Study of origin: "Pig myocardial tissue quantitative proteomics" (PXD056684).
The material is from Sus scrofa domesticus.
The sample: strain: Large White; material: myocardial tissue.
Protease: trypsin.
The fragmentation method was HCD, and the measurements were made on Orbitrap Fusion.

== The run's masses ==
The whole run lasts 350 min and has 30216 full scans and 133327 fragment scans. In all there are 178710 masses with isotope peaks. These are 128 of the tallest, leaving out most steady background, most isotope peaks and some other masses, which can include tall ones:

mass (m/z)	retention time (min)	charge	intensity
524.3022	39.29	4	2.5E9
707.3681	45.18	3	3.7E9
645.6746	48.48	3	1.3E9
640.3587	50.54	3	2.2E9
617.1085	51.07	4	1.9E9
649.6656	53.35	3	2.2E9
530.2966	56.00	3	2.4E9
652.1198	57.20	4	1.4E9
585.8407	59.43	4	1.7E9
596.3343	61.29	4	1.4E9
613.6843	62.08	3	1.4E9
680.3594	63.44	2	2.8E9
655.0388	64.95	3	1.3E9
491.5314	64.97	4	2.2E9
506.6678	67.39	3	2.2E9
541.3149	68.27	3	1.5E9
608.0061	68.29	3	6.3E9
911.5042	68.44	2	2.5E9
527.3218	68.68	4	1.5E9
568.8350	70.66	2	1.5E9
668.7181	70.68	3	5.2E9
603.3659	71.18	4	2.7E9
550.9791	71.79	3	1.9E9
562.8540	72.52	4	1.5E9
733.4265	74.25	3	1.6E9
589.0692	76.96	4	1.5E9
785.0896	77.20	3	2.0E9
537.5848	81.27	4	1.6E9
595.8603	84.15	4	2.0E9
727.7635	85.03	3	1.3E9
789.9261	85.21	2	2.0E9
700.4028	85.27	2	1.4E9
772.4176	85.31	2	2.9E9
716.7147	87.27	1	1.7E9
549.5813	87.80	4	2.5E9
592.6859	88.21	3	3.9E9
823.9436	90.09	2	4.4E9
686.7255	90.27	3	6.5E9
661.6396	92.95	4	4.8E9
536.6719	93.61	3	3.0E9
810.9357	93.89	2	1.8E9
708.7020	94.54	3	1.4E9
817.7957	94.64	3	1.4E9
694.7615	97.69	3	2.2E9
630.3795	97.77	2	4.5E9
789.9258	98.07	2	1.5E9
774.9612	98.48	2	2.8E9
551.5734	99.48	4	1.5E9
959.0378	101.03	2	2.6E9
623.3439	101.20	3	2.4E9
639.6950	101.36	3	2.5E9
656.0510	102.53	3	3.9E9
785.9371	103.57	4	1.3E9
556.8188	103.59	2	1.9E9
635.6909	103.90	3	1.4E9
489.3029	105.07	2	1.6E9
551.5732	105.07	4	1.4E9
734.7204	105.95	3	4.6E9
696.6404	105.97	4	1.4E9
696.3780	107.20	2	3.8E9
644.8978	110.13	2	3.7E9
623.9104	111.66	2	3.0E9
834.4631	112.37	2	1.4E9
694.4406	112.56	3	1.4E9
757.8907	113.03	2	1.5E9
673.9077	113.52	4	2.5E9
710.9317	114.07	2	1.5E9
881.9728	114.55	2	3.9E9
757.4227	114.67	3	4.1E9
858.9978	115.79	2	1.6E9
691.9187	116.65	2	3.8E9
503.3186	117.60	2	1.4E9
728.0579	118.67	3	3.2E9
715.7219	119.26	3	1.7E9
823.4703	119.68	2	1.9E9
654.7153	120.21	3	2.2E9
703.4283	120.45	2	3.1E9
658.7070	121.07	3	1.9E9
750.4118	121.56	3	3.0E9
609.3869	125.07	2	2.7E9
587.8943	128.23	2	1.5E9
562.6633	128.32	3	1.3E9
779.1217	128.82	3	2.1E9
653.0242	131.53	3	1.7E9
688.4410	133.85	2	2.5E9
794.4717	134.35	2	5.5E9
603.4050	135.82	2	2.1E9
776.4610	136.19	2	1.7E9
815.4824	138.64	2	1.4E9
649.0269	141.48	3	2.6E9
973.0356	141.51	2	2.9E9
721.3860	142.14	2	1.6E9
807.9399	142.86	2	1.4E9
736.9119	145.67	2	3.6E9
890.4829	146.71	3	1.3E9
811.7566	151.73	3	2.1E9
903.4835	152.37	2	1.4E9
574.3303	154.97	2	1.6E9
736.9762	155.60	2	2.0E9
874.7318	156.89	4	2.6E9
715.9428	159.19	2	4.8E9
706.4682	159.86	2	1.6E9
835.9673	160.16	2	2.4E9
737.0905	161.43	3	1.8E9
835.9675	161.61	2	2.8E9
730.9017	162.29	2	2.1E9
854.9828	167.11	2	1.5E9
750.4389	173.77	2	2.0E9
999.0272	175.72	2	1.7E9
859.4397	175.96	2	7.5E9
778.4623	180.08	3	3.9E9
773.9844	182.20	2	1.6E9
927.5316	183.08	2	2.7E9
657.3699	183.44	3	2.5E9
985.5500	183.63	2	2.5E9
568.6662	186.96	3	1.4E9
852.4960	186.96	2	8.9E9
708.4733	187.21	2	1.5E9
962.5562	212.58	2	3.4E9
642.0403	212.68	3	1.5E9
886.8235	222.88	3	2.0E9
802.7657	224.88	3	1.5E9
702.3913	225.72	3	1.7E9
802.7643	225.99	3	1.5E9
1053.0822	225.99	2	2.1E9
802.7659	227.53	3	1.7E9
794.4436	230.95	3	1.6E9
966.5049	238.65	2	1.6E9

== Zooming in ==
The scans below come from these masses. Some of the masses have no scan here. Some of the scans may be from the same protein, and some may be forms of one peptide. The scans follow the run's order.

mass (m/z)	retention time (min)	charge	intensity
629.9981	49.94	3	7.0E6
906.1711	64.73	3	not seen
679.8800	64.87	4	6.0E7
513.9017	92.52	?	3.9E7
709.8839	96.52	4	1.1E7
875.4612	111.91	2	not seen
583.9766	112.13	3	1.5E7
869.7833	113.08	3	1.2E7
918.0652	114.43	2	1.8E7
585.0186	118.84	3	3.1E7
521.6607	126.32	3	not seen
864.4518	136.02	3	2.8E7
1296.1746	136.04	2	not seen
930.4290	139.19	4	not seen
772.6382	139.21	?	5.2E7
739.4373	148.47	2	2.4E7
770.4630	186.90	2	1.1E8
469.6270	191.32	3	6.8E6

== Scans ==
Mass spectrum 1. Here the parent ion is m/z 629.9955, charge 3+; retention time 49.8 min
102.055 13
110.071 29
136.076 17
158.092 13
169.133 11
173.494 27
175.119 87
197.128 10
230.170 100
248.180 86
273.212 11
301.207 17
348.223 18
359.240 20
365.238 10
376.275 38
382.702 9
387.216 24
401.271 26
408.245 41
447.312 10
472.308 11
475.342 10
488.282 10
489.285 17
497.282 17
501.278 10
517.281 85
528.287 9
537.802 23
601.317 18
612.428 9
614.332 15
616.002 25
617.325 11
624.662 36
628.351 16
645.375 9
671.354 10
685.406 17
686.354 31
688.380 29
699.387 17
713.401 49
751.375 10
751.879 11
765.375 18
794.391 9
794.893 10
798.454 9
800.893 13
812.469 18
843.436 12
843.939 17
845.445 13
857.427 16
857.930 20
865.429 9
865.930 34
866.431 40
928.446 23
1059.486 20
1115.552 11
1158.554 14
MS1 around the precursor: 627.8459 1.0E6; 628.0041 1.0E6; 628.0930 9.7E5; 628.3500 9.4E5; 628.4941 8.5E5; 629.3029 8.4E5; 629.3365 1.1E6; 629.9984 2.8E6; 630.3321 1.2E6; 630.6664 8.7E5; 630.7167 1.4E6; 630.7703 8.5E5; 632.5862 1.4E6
Ions assigned:
- y1 +R, 175.119
- y3 +AL, 359.240
- y4 +E, 488.282
- y5 +E, 617.325
- y6^2 +R, 387.216
- y12^2, 686.354
- y14^2 +SE, 794.391
- b1 +[TMT6plex]-A, 301.207
- b3 +SE, 517.281
- b4 +P, 614.332
- b5 +V, 713.401
- b6 +V, 812.469
- b9 +MGD, 1115.552
- b12^2 +REE, 765.375
- b13^2 +A, 800.893
- y1-NH3, 158.092
- y8-NH3, 928.446
- y9-NH3, 1059.486
- y10-NH3, 1158.554
- a1, 273.212
- a3, 489.285
- a5, 685.406
- Imm-E, 102.055
- tag ion, 230.170
- y14^2 13C, 794.893
Likeliest peptide: [TMT6plex]-ASEPVVMGDREEALR (firm)
From: Myomesin-3 (MYOM3, A0A4X1VWS4)

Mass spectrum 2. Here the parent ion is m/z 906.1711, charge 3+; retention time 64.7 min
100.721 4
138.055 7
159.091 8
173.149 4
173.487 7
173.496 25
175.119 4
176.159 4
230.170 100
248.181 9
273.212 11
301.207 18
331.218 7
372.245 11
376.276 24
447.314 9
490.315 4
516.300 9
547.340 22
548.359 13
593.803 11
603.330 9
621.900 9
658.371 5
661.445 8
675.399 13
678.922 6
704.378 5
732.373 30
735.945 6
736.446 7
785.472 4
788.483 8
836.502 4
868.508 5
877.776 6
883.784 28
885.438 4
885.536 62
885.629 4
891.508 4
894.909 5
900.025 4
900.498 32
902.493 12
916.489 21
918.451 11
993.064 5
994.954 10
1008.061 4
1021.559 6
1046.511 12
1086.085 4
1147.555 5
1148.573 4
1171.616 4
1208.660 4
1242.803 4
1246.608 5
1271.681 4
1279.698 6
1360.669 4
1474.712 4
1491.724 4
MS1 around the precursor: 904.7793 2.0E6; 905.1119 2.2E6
Ions assigned:
- y1 +K[TMT6plex], 376.276
- y2 +N, 490.315
- y3 +G, 547.340
- y4 +Q, 675.399
- y5 +I, 788.483
- y6 +P, 885.536
- y7 +K[TMT6plex], 1242.803
- y7^2, 621.900
- y8^2 +N, 678.922
- y9^2 +N, 735.945
- y10^2 +V, 785.472
- y12^2 +QT, 900.025
- y13^2 +W, 993.064
- y18^2, 1208.660
- b1 +[TMT6plex]-A, 301.207
- b2 +A, 372.245
- b4 +GS, 516.300
- b5 +S, 603.330
- b6 +E, 732.373
- b7 +W, 918.451
- b8 +Q, 1046.511
- b9 +T, 1147.555
- b11 +VN, 1360.669
- b12 +N, 1474.712
- b13^2 +K[TMT6plex], 916.489
- b15^2 +PI, 1021.559
- y4-NH3, 658.371
- y6-NH3, 868.508
- a1, 273.212
- a6, 704.378
- precursor-NH3^3, 900.498
- Imm-W, 159.091
- tag ion, 230.170
- y9^2 13C, 736.446
Likeliest peptide: [TMT6plex]-AAGSSEWQTVNNK[TMT6plex]PIQGNK[TMT6plex] (firm)
From: Myomesin-3 (MYOM3, A0A4X1VWS4)

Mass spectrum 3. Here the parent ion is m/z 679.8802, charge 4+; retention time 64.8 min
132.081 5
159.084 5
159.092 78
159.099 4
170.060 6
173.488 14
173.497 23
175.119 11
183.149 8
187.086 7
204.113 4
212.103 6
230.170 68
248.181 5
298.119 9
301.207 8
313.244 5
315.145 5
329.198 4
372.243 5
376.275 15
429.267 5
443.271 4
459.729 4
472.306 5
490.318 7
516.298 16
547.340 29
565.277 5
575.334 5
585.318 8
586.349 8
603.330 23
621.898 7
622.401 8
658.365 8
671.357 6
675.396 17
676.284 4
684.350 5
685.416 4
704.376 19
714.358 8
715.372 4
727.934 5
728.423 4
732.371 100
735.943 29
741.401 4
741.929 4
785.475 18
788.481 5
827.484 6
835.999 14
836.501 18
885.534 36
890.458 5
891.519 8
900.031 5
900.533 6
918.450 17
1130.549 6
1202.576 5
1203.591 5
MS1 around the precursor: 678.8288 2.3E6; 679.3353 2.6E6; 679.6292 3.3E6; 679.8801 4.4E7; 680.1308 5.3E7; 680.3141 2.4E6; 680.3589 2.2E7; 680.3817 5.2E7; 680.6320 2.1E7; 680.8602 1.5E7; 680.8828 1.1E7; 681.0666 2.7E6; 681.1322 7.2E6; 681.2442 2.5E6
The same neutral mass as scan 2, in a different charge state and at about the same time. Shared peaks include scan 2's y3, y4, y5, y6, y7^2, y9^2, y10^2 and y12^2.
Ions assigned:
- y1 +K[TMT6plex], 376.275
- y2 +N, 490.318
- y3 +G, 547.340
- y4 +Q, 675.396
- y5 +I, 788.481
- y6 +P, 885.534
- y6^2, 443.271
- y7^2 +K[TMT6plex], 621.898
- y9^2 +NN, 735.943
- y10^2 +V, 785.475
- y11^2 +T, 835.999
- y12^2 +Q, 900.031
- b1 +[TMT6plex]-A, 301.207
- b2 +A, 372.243
- b3 +G, 429.267
- b4 +S, 516.298
- b5 +S, 603.330
- b6 +E, 732.371
- b7 +W, 918.450
- y2-H2O, 472.306
- y4-NH3, 658.365
- y11-NH3^2, 827.484
- y12-NH3^2, 891.519
- b5-H2O, 585.318
- b6-H2O, 714.358
- a5, 575.334
- a6, 704.376
- a7, 890.458
- int WQ, 315.145
- int NNK[TMT6plex], 586.349
- int VNNK[TMT6plex], 685.416
- Imm-W, 159.092
- tag ion, 230.170
- y7^2 13C, 622.401
- y11^2 13C, 836.501
- y12^2 13C, 900.533
Likeliest peptide: [TMT6plex]-AAGSSEWQTVNNK[TMT6plex]PIQGNK[TMT6plex] (firm)
From: Myomesin-3 (MYOM3, A0A4X1VWS4)

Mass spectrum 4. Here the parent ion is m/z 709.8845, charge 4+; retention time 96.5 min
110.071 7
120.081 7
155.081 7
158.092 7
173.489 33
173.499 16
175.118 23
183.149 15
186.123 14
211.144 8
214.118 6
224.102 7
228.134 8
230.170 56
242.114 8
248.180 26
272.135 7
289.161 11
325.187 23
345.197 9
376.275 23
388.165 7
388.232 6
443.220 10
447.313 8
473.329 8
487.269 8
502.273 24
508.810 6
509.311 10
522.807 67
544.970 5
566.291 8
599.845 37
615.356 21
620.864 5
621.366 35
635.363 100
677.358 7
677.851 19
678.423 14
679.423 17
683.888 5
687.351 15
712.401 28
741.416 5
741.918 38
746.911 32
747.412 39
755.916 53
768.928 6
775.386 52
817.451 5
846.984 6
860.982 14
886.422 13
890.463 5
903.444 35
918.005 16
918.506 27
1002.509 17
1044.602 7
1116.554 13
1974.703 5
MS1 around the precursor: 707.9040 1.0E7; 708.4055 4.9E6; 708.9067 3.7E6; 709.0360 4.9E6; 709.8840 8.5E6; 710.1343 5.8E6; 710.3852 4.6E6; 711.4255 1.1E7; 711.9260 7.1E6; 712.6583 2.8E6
Ions assigned:
- y1 +R, 175.118
- y2 +N, 289.161
- y3 +V, 388.232
- y4 +N, 502.273
- y5 +L, 615.356
- y6 +C[Carbamidomethyl], 775.386
- y7 +Q, 903.444
- y8 +V, 1002.509
- y9 +N, 1116.554
- b1 +[TMT6plex]-D, 345.197
- b3 +AA, 487.269
- b5 +AE, 687.351
- b6 +K[TMT6plex], 1044.602
- b6^2, 522.807
- b8^2 +PG, 599.845
- b9^2 +A, 635.363
- b10^2 +P, 683.888
- b11^2 +G, 712.401
- b12^2 +S, 755.916
- b14^2 +PL, 860.982
- b15^2 +N, 918.005
- y1-NH3, 158.092
- y2-NH3, 272.135
- y7-NH3, 886.422
- b12-H2O^2, 746.911
- int PG, 155.081
- int PL-CO, 183.149
- int NV-CO, 186.123
- int PL, 211.144
- int NV, 214.118
- int PGS-H2O, 224.102
- int LN, 228.134
- int PGS, 242.114
- int PLN, 325.187
- int VQC[Carbamidomethyl], 388.165
- int PGSPLN, 566.291
- tag ion, 230.170
- b12-H2O^2 13C, 747.412
- b15^2 13C, 918.506
Likeliest peptide: [TMT6plex]-DAAAEK[TMT6plex]PGAPGSPLNVQC[Carbamidomethyl]LNVNR (firm)
From: Myomesin-3 (MYOM3, A0A4X1VWS4)

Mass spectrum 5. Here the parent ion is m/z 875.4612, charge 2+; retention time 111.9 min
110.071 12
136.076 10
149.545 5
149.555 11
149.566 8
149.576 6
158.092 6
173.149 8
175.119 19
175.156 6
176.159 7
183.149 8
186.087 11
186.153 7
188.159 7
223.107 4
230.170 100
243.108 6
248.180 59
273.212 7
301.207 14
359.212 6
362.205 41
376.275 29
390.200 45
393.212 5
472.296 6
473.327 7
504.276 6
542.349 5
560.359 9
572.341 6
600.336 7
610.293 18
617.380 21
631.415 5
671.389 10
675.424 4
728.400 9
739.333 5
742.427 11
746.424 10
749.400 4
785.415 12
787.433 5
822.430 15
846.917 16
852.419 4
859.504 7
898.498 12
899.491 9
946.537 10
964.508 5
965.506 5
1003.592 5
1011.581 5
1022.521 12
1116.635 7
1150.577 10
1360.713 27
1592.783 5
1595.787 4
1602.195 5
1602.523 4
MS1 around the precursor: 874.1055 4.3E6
Ions assigned:
- y1 +R, 175.119
- y5, 610.293
- y6 +E, 739.333
- y7 +I, 852.419
- y8 +L, 965.506
- y9 +G, 1022.521
- y10 +Q, 1150.577
- y12 +PI, 1360.713
- b1 +[TMT6plex]-C[Carbamidomethyl], 390.200
- b3 +PI, 600.336
- b4 +Q, 728.400
- b5 +G, 785.415
- b6 +L, 898.498
- b7 +I, 1011.581
- y1-NH3, 158.092
- a1, 362.205
- a3, 572.341
- Imm-Y, 136.076
- tag ion, 230.170
Likeliest peptide: [TMT6plex]-C[Carbamidomethyl]PIQGLIEGQSYR (firm)
From: Myomesin-3 (MYOM3, A0A4X1VWS4)

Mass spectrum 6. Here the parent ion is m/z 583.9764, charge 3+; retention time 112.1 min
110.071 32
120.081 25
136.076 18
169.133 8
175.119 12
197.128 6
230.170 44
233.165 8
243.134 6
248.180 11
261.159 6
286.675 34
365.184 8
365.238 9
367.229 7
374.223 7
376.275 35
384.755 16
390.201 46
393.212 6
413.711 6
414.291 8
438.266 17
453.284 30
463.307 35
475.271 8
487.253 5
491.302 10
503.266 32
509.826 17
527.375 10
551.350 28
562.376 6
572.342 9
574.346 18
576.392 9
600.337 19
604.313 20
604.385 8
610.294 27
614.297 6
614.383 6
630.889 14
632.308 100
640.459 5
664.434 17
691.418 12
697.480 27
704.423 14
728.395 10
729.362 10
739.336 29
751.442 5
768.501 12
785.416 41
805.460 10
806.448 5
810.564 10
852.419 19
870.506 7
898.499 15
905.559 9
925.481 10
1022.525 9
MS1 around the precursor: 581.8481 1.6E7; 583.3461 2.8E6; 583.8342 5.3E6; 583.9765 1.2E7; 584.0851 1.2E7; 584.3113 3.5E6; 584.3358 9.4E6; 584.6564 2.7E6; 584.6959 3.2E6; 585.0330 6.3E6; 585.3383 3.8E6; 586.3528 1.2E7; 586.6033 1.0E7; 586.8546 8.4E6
Same neutral mass as scan 5, in a different charge state and at about the same time. Shared peaks include that scan's b4, b5, b6, y1, y5, y6, y7 and y9.
Ions assigned:
- y1 +R, 175.119
- y5, 610.294
- y6 +E, 739.336
- y7 +I, 852.419
- y9 +GL, 1022.525
- b1 +[TMT6plex]-C[Carbamidomethyl], 390.201
- b2 +P, 487.253
- b3 +I, 600.337
- b4 +Q, 728.395
- b5 +G, 785.416
- b6 +L, 898.499
- a3, 572.342
- a6, 870.506
- Imm-Y, 136.076
- tag ion, 230.170
Likeliest peptide: [TMT6plex]-C[Carbamidomethyl]PIQGLIEGQSYR (firm)
From: Myomesin-3 (MYOM3, A0A4X1VWS4)
Probably co-isolated: [TMT6plex]-LAILGIHNEVSK[TMT6plex] (3+), giving y1 376.275, b2 414.291, y2 463.307, b3 527.375, y3 562.376, b4 640.459, y4 691.418, b5 697.480, y5 805.460, b6 810.564

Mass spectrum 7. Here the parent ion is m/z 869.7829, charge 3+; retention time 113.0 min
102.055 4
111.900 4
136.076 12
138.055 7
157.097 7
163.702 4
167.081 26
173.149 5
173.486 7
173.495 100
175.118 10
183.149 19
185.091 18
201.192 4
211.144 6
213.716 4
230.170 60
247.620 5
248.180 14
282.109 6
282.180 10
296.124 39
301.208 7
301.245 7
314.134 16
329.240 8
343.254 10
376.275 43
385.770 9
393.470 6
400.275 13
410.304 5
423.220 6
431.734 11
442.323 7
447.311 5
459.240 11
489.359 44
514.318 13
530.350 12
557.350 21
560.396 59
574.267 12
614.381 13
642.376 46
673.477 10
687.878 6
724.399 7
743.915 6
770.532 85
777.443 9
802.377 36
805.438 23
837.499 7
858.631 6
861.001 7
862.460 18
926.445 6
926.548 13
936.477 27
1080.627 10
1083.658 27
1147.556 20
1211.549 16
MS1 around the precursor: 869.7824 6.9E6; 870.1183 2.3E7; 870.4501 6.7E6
Ions assigned:
- y1 +K[TMT6plex], 376.275
- y2 +L, 489.359
- y3 +A, 560.396
- y4 +I, 673.477
- y5 +P, 770.532
- y5^2, 385.770
- y8 +PSE, 1083.658
- b1 +[TMT6plex]-A, 301.208
- b2 +V, 400.275
- b3 +N, 514.318
- b4 +Q, 642.376
- b5 +Y, 805.438
- b6 +G, 862.460
- b9 +M[Oxidation]SD, 1211.549
- b9-CH4SO, 1147.556
- a4, 614.381
- a5, 777.443
- int PIA, 282.180
- int PSE-H2O, 296.124
- int PSE, 314.134
- Imm-E, 102.055
- Imm-Y, 136.076
- tag ion, 230.170
Likeliest peptide: [TMT6plex]-AVNQYGM[Oxidation]SDPSEPSEPIALK[TMT6plex] (firm)
From: Myomesin-3 (MYOM3, A0A4X1VWS4)

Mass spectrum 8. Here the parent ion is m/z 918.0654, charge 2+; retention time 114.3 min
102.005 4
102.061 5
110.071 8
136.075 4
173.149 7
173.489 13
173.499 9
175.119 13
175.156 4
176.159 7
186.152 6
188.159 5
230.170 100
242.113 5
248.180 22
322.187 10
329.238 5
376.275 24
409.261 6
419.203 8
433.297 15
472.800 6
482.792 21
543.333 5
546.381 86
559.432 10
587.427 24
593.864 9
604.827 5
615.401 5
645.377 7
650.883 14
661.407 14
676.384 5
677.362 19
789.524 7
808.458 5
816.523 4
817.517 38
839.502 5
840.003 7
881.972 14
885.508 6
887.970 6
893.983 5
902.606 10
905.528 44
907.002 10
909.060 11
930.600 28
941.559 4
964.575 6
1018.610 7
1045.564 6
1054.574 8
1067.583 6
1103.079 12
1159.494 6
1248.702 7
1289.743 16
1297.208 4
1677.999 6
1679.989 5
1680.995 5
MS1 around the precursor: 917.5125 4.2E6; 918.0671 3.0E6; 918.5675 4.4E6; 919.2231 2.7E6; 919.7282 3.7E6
Ions assigned:
- y1 +K[TMT6plex], 376.275
- y2 +G, 433.297
- y3 +L, 546.381
- y4 +D, 661.407
- y6 +PF, 905.528
- y7 +I, 1018.610
- y9 +TE, 1248.702
- b1 +[TMT6plex]-K[TMT6plex], 587.427
- b3 +TE, 817.517
- b4 +I, 930.600
- b7 +PFD, 1289.743
- b7^2, 645.377
- a1, 559.432
- a3, 789.524
- a4, 902.606
- precursor-H2O^2, 909.060
- tag ion, 230.170
Likeliest peptide: [TMT6plex]-K[TMT6plex]TEIPFDLGK[TMT6plex] (firm)
From: Myomesin-3 (MYOM3, A0A4X1VWS4)

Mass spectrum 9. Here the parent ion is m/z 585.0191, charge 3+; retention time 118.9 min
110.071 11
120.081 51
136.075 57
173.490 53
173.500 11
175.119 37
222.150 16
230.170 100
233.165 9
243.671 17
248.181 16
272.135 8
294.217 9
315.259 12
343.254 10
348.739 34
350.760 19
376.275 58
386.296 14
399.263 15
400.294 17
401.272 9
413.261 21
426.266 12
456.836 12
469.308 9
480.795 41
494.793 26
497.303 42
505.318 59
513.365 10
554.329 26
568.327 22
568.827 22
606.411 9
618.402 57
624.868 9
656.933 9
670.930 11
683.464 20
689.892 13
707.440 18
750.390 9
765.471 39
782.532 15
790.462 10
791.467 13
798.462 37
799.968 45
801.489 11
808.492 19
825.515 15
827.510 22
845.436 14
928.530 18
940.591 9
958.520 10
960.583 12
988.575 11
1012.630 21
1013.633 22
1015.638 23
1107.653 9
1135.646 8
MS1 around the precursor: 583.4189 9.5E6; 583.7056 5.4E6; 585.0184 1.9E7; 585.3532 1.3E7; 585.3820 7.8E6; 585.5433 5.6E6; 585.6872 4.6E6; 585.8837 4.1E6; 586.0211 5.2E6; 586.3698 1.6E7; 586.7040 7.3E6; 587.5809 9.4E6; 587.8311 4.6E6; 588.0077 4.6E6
Ions assigned:
- y1 +K[TMT6plex], 376.275
- y2 +E, 505.318
- y3 +L, 618.402
- y4 +F, 765.471
- y5 +Y, 928.530
- b2^2 +[TMT6plex]-GR, 222.150
- b6, 825.515
- b6^2, 413.261
- b7 +Y, 988.575
- b7^2, 494.793
- b8 +F, 1135.646
- b8^2, 568.327
- b9^2 +L, 624.868
- b2-NH3, 426.266
- b3-NH3, 497.303
- b5-NH3, 707.440
- b6-NH3, 808.492
- a7, 960.583
- a8, 1107.653
- Imm-F, 120.081
- Imm-Y, 136.075
- tag ion, 230.170
- b8^2 13C, 568.827
Likeliest peptide: [TMT6plex]-GRAPLTYFLEK[TMT6plex] (firm)
From: Myomesin-3 (MYOM3, A0A4X1VWS4)

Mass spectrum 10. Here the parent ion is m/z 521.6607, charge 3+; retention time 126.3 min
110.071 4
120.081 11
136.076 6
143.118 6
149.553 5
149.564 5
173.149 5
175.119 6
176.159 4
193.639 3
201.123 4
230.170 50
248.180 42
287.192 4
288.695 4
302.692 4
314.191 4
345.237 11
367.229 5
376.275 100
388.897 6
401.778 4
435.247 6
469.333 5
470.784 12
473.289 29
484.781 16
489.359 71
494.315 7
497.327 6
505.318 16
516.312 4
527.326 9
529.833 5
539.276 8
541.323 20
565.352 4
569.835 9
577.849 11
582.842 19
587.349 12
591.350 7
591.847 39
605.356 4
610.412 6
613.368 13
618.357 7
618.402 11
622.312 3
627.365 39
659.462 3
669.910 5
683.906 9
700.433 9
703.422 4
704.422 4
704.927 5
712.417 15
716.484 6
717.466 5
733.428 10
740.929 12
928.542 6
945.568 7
Ions assigned:
- y1 +K[TMT6plex], 376.275
- y2 +E, 505.318
- y3 +L, 618.402
- y4 +D, 733.428
- b1^2 +[TMT6plex]-R, 193.639
- b3^2 +FA, 302.692
- b4 +L, 717.466
- b6 +LD, 945.568
- b6^2, 473.289
- b7^2 +L, 529.833
- b2-NH3, 516.312
- b3-NH3, 587.349
- b4-NH3, 700.433
- b6-NH3, 928.542
- Imm-F, 120.081
- tag ion, 230.170
Likeliest peptide: [TMT6plex]-RFALLDLEK[TMT6plex] (firm)
From: Myomesin-3 (MYOM3, A0A4X1VWS4)

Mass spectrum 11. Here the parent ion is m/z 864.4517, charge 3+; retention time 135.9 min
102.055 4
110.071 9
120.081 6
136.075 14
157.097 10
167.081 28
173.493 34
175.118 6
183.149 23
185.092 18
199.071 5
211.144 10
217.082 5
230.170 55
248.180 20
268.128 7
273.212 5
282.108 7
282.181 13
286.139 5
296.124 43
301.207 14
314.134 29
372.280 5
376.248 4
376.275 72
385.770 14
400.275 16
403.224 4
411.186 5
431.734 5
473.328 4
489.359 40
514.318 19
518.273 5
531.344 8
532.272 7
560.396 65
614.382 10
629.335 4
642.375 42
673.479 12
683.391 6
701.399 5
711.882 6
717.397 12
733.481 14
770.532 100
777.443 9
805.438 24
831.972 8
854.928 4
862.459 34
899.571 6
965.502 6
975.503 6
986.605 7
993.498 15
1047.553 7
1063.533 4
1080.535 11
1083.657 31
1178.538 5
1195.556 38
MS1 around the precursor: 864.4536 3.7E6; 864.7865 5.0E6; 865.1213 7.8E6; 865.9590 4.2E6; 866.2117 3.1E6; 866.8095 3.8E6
Against scan 7, this peptide measures about 15.99 Da lighter. The peaks in common include that scan's b6, y1, y2, y3, y4, y5, y5^2 and y8. Shifted by that mass: that scan's b9 to 1195.556.
Ions assigned:
- y1 +K[TMT6plex], 376.275
- y2 +L, 489.359
- y3 +A, 560.396
- y4 +I, 673.479
- y5 +P, 770.532
- y5^2, 385.770
- y6 +E, 899.571
- y7 +S, 986.605
- y8 +P, 1083.657
- b1 +[TMT6plex]-A, 301.207
- b2 +V, 400.275
- b3 +N, 514.318
- b4 +Q, 642.375
- b5 +Y, 805.438
- b6 +G, 862.459
- b7 +M, 993.498
- b8 +S, 1080.535
- b9 +D, 1195.556
- b9-NH3, 1178.538
- a1, 273.212
- a2, 372.280
- a4, 614.382
- a5, 777.443
- a7, 965.502
- int PS-CO, 157.097
- int PS-H2O, 167.081
- int PI-CO, 183.149
- int PS, 185.092
- int SE-H2O, 199.071
- int PI, 211.144
- int SE, 217.082
- int PIA, 282.181
- int PSE-H2O, 296.124
- int PSE, 314.134
- int PSEP, 411.186
- Imm-E, 102.055
- Imm-Y, 136.075
- tag ion, 230.170
Likeliest peptide: [TMT6plex]-AVNQYGMSDPSEPSEPIALK[TMT6plex] (firm)
From: Myomesin-3 (MYOM3, A0A4X1VWS4)

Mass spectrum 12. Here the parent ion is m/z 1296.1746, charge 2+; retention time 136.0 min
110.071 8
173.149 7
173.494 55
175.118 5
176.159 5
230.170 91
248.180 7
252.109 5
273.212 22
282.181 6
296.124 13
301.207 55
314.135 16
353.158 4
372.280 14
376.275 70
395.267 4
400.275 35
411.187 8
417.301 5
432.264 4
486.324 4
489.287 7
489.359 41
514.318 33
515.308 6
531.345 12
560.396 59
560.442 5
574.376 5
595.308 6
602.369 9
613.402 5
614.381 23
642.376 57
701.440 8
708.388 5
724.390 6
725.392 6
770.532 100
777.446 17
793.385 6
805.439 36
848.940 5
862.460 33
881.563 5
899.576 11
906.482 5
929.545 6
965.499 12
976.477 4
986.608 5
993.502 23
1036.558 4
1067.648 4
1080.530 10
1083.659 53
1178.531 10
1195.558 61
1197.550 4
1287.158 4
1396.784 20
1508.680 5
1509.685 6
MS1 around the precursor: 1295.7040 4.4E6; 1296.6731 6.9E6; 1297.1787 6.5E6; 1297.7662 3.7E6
The same neutral mass as scan 11, at another charge and at about the same time. Recurring here: scan 11's b9, y1, y2, y3, y5, y6, y7 and y8.
Ions assigned:
- y1 +K[TMT6plex], 376.275
- y2 +L, 489.359
- y3 +A, 560.396
- y5 +PI, 770.532
- y6 +E, 899.576
- y7 +S, 986.608
- y8 +P, 1083.659
- y11 +PSE, 1396.784
- b1 +[TMT6plex]-A, 301.207
- b2 +V, 400.275
- b3 +N, 514.318
- b4 +Q, 642.376
- b5 +Y, 805.439
- b6 +G, 862.460
- b7 +M, 993.502
- b8 +S, 1080.530
- b9 +D, 1195.558
- b12 +PSE, 1508.680
- y6-H2O, 881.563
- b7-NH3, 976.477
- b9-NH3, 1178.531
- a1, 273.212
- a2, 372.280
- a3, 486.324
- a4, 614.381
- a5, 777.446
- precursor-H2O^2, 1287.158
- int PIA, 282.181
- int PSE-H2O, 296.124
- int PSE, 314.135
- int PIAL, 395.267
- int PSEP, 411.187
- int PSEPIA, 595.308
- tag ion, 230.170
- b12 13C, 1509.685
Likeliest peptide: [TMT6plex]-AVNQYGMSDPSEPSEPIALK[TMT6plex] (firm)
From: Myomesin-3 (MYOM3, A0A4X1VWS4)

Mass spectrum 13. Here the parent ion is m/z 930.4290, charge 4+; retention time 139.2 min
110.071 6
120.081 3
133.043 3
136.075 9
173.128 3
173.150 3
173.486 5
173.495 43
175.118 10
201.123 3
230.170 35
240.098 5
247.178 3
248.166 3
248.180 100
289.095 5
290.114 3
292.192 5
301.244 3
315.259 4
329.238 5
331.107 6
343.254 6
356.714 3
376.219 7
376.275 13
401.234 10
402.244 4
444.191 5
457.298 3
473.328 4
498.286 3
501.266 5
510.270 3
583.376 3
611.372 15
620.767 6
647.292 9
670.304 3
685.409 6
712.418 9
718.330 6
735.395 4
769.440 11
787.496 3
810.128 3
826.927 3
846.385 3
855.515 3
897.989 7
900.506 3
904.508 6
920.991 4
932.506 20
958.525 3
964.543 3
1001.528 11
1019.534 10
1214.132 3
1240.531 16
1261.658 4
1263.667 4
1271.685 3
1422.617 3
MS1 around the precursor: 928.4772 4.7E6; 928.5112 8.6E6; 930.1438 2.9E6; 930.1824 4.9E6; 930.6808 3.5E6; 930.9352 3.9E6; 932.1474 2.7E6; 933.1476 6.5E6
Ions assigned:
- y1 +R, 175.118
- y6, 647.292
- y7 +A, 718.330
- y8 +Q, 846.385
- y11 +PC[Carbamidomethyl]H, 1240.531
- y11^2, 620.767
- y12^2 +V, 670.304
- b2 +[TMT6plex]-GN, 401.234
- b3 +P, 498.286
- b4 +I, 611.372
- b5 +T, 712.418
- b6 +G, 769.440
- b7 +Y, 932.506
- b8 +S, 1019.534
- b10 +IE, 1261.658
- b8-H2O, 1001.528
- a4, 583.376
- a7, 904.508
- int EQW, 444.191
- Imm-H, 110.071
- Imm-C(cam), 133.043
- Imm-Y, 136.075
- tag ion, 230.170
Likeliest peptide: [TMT6plex]-GNPITGYSIELC[Carbamidomethyl]QGESEQWVPC[Carbamidomethyl]HQAPGGTC[Carbamidomethyl]R selected as M+1 (tentative) or [TMT6plex]-GNPITGYSIELC[Carbamidomethyl]Q[Deamidated]GESEQWVPC[Carbamidomethyl]HQAPGGTC[Carbamidomethyl]R (speculative) or [TMT6plex]-GNPITGYSIELC[Carbamidomethyl]QGESEQ[Deamidated]WVPC[Carbamidomethyl]HQAPGGTC[Carbamidomethyl]R (speculative)
A deamidated peptide is hard to tell from a heavier isotope of the unmodified one.
From: Myomesin-3 (MYOM3, A0A4X1VWS4)

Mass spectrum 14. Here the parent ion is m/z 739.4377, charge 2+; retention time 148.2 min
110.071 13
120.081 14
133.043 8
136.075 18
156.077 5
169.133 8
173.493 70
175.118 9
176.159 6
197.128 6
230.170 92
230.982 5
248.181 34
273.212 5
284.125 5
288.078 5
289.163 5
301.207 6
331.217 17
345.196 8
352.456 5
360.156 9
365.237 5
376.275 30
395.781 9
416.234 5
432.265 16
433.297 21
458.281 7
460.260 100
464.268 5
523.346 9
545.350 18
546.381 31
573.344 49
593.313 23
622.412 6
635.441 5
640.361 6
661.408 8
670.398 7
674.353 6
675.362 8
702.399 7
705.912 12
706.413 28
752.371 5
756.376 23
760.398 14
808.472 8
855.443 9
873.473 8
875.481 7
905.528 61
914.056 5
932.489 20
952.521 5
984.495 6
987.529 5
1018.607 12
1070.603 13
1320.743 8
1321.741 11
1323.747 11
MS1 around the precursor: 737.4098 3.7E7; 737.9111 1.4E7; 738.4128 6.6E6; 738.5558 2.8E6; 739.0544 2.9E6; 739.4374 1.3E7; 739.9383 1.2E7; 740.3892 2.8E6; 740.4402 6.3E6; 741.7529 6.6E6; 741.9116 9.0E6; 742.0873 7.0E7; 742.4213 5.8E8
Relative to scan 8, this peptide measures about 357.26 Da lighter. Recurring here: scan 8's y1, y2, y3, y4, y6 and y7. Shifted by that mass: that scan's b3 to 460.260 (b2 here), b4 to 573.344 (b3 here), b7 to 932.489 (b6 here).
Ions assigned:
- y1 +K[TMT6plex], 376.275
- y2 +G, 433.297
- y3 +L, 546.381
- y4 +D, 661.408
- y5 +F, 808.472
- y6 +P, 905.528
- y7 +I, 1018.607
- b1 +[TMT6plex]-T, 331.217
- b2 +E, 460.260
- b3 +I, 573.344
- b4 +P, 670.398
- b6 +FD, 932.489
- a2, 432.265
- a3, 545.350
- int PFD, 360.156
- Imm-F, 120.081
- tag ion, 230.170
Likeliest peptide: [TMT6plex]-TEIPFDLGK[TMT6plex] (firm)
From: Myomesin-3 (MYOM3, A0A4X1VWS4)

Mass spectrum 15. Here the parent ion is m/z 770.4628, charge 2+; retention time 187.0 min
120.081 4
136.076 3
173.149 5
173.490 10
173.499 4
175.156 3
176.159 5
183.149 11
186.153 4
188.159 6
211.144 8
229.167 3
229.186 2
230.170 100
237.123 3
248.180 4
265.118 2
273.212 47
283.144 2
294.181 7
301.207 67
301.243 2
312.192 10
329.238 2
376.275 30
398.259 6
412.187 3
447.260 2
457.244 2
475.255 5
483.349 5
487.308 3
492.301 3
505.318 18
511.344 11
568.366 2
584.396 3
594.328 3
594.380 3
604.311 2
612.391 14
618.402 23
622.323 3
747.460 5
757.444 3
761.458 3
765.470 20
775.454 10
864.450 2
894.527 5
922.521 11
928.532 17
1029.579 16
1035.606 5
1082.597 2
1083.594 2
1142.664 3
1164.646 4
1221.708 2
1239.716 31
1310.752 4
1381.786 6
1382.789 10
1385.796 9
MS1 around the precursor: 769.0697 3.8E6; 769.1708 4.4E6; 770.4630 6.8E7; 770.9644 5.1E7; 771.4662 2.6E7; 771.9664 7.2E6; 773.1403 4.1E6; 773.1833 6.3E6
Against scan 9, this peptide measures about 213.12 Da lighter. Recurring here: that scan's y1, y2, y3, y4 and y5. Moved by the same mass: scan 9's b6 to 612.391 (b4 here), b7 to 775.454 (b5 here), b8 to 922.521 (b6 here).
Ions assigned:
- y1 +K[TMT6plex], 376.275
- y2 +E, 505.318
- y3 +L, 618.402
- y4 +F, 765.470
- y5 +Y, 928.532
- y6 +T, 1029.579
- y7 +L, 1142.664
- y8 +P, 1239.716
- b1 +[TMT6plex]-A, 301.207
- b2 +P, 398.259
- b3 +L, 511.344
- b4 +T, 612.391
- b5 +Y, 775.454
- b6 +F, 922.521
- b7 +L, 1035.606
- b8 +E, 1164.646
- y2-H2O, 487.308
- y4-H2O, 747.460
- y8-H2O, 1221.708
- b4-H2O, 594.380
- b5-H2O, 757.444
- a1, 273.212
- a3, 483.349
- a4, 584.396
- a6, 894.527
- precursor-H2O^2, 761.458
- int PL-CO, 183.149
- int PL, 211.144
- int TY-CO, 237.123
- int TY, 265.118
- int PLT-H2O, 294.181
- int PLT, 312.192
- int TYF, 412.187
- int PLTY, 475.255
- int PLTYF, 622.323
- Imm-F, 120.081
- Imm-Y, 136.076
- tag ion, 230.170
Likeliest peptide: [TMT6plex]-APLTYFLEK[TMT6plex] (firm)
From: Myomesin-3 (MYOM3, A0A4X1VWS4)

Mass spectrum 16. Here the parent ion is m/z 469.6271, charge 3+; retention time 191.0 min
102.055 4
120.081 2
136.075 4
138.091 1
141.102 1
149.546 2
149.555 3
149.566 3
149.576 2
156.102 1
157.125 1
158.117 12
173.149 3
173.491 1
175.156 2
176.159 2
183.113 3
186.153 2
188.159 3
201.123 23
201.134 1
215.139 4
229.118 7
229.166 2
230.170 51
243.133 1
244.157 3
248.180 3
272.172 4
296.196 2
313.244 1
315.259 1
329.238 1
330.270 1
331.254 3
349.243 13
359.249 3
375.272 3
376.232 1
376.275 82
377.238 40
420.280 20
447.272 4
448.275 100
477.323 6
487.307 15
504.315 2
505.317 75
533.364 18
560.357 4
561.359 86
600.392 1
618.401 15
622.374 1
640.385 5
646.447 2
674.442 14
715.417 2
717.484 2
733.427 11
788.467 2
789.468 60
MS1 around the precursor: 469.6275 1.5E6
Compared with scan 10, this peptide measures about 156.10 Da lighter. Shared peaks include that scan's y1, y2, y3 and y4. Moved by the same mass: that scan's b4 to 561.359 (b3 here), b6 to 789.468 (b5 here).
Ions assigned:
- y1 +K[TMT6plex], 376.275
- y2 +E, 505.317
- y3 +L, 618.401
- y4 +D, 733.427
- b1 +[TMT6plex]-F, 377.238
- b2 +A, 448.275
- b3 +L, 561.359
- b4 +L, 674.442
- b5 +D, 789.468
- y1-NH3, 359.249
- y2-H2O, 487.307
- y2-H2O^2, 244.157
- y3-H2O, 600.392
- y4-H2O, 715.417
- a1, 349.243
- a2, 420.280
- a3, 533.364
- a4, 646.447
- int LD-CO, 201.123
- int LE-CO, 215.139
- int LD, 229.118
- int LE, 243.133
- Imm-E, 102.055
- Imm-F, 120.081
- tag ion, 230.170
Likeliest peptide: [TMT6plex]-FALLDLEK[TMT6plex] (firm)
From: Myomesin-3 (MYOM3, A0A4X1VWS4)

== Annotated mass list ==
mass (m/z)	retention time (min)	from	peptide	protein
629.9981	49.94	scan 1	[TMT6plex]-ASEPVVMGDREEALR	MYOM3
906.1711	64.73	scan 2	[TMT6plex]-AAGSSEWQTVNNK[TMT6plex]PIQGNK[TMT6plex]	MYOM3
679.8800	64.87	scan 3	[TMT6plex]-AAGSSEWQTVNNK[TMT6plex]PIQGNK[TMT6plex]	MYOM3
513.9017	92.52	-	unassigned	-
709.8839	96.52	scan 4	[TMT6plex]-DAAAEK[TMT6plex]PGAPGSPLNVQC[Carbamidomethyl]LNVNR	MYOM3
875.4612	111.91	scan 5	[TMT6plex]-C[Carbamidomethyl]PIQGLIEGQSYR	MYOM3
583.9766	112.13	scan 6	[TMT6plex]-C[Carbamidomethyl]PIQGLIEGQSYR	MYOM3
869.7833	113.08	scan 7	[TMT6plex]-AVNQYGM[Oxidation]SDPSEPSEPIALK[TMT6plex]	MYOM3
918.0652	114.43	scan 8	[TMT6plex]-K[TMT6plex]TEIPFDLGK[TMT6plex]	MYOM3
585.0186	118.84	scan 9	[TMT6plex]-GRAPLTYFLEK[TMT6plex]	MYOM3
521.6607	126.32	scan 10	[TMT6plex]-RFALLDLEK[TMT6plex]	MYOM3
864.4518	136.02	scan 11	[TMT6plex]-AVNQYGMSDPSEPSEPIALK[TMT6plex]	MYOM3
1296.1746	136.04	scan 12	[TMT6plex]-AVNQYGMSDPSEPSEPIALK[TMT6plex]	MYOM3
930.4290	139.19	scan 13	[TMT6plex]-GNPITGYSIELC[Carbamidomethyl]QGESEQWVPC[Carbamidomethyl]HQAPGGTC[Carbamidomethyl]R selected as M+1 (uncertain)	MYOM3
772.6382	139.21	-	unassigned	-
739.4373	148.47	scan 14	[TMT6plex]-TEIPFDLGK[TMT6plex]	MYOM3
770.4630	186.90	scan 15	[TMT6plex]-APLTYFLEK[TMT6plex]	MYOM3
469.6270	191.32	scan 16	[TMT6plex]-FALLDLEK[TMT6plex]	MYOM3

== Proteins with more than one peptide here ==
- Scans 1, 2, 3, 4, 5, 6, 7, 8, 9, 10, 11, 12, 13, 14, 15 and 16: 12 peptides of Myomesin-3 (MYOM3, A0A4X1VWS4). These scans cover residues 365-387, 402-445, 462-486, 529-539, 560-568, 578-597 and 641-659 of its 1464 residues.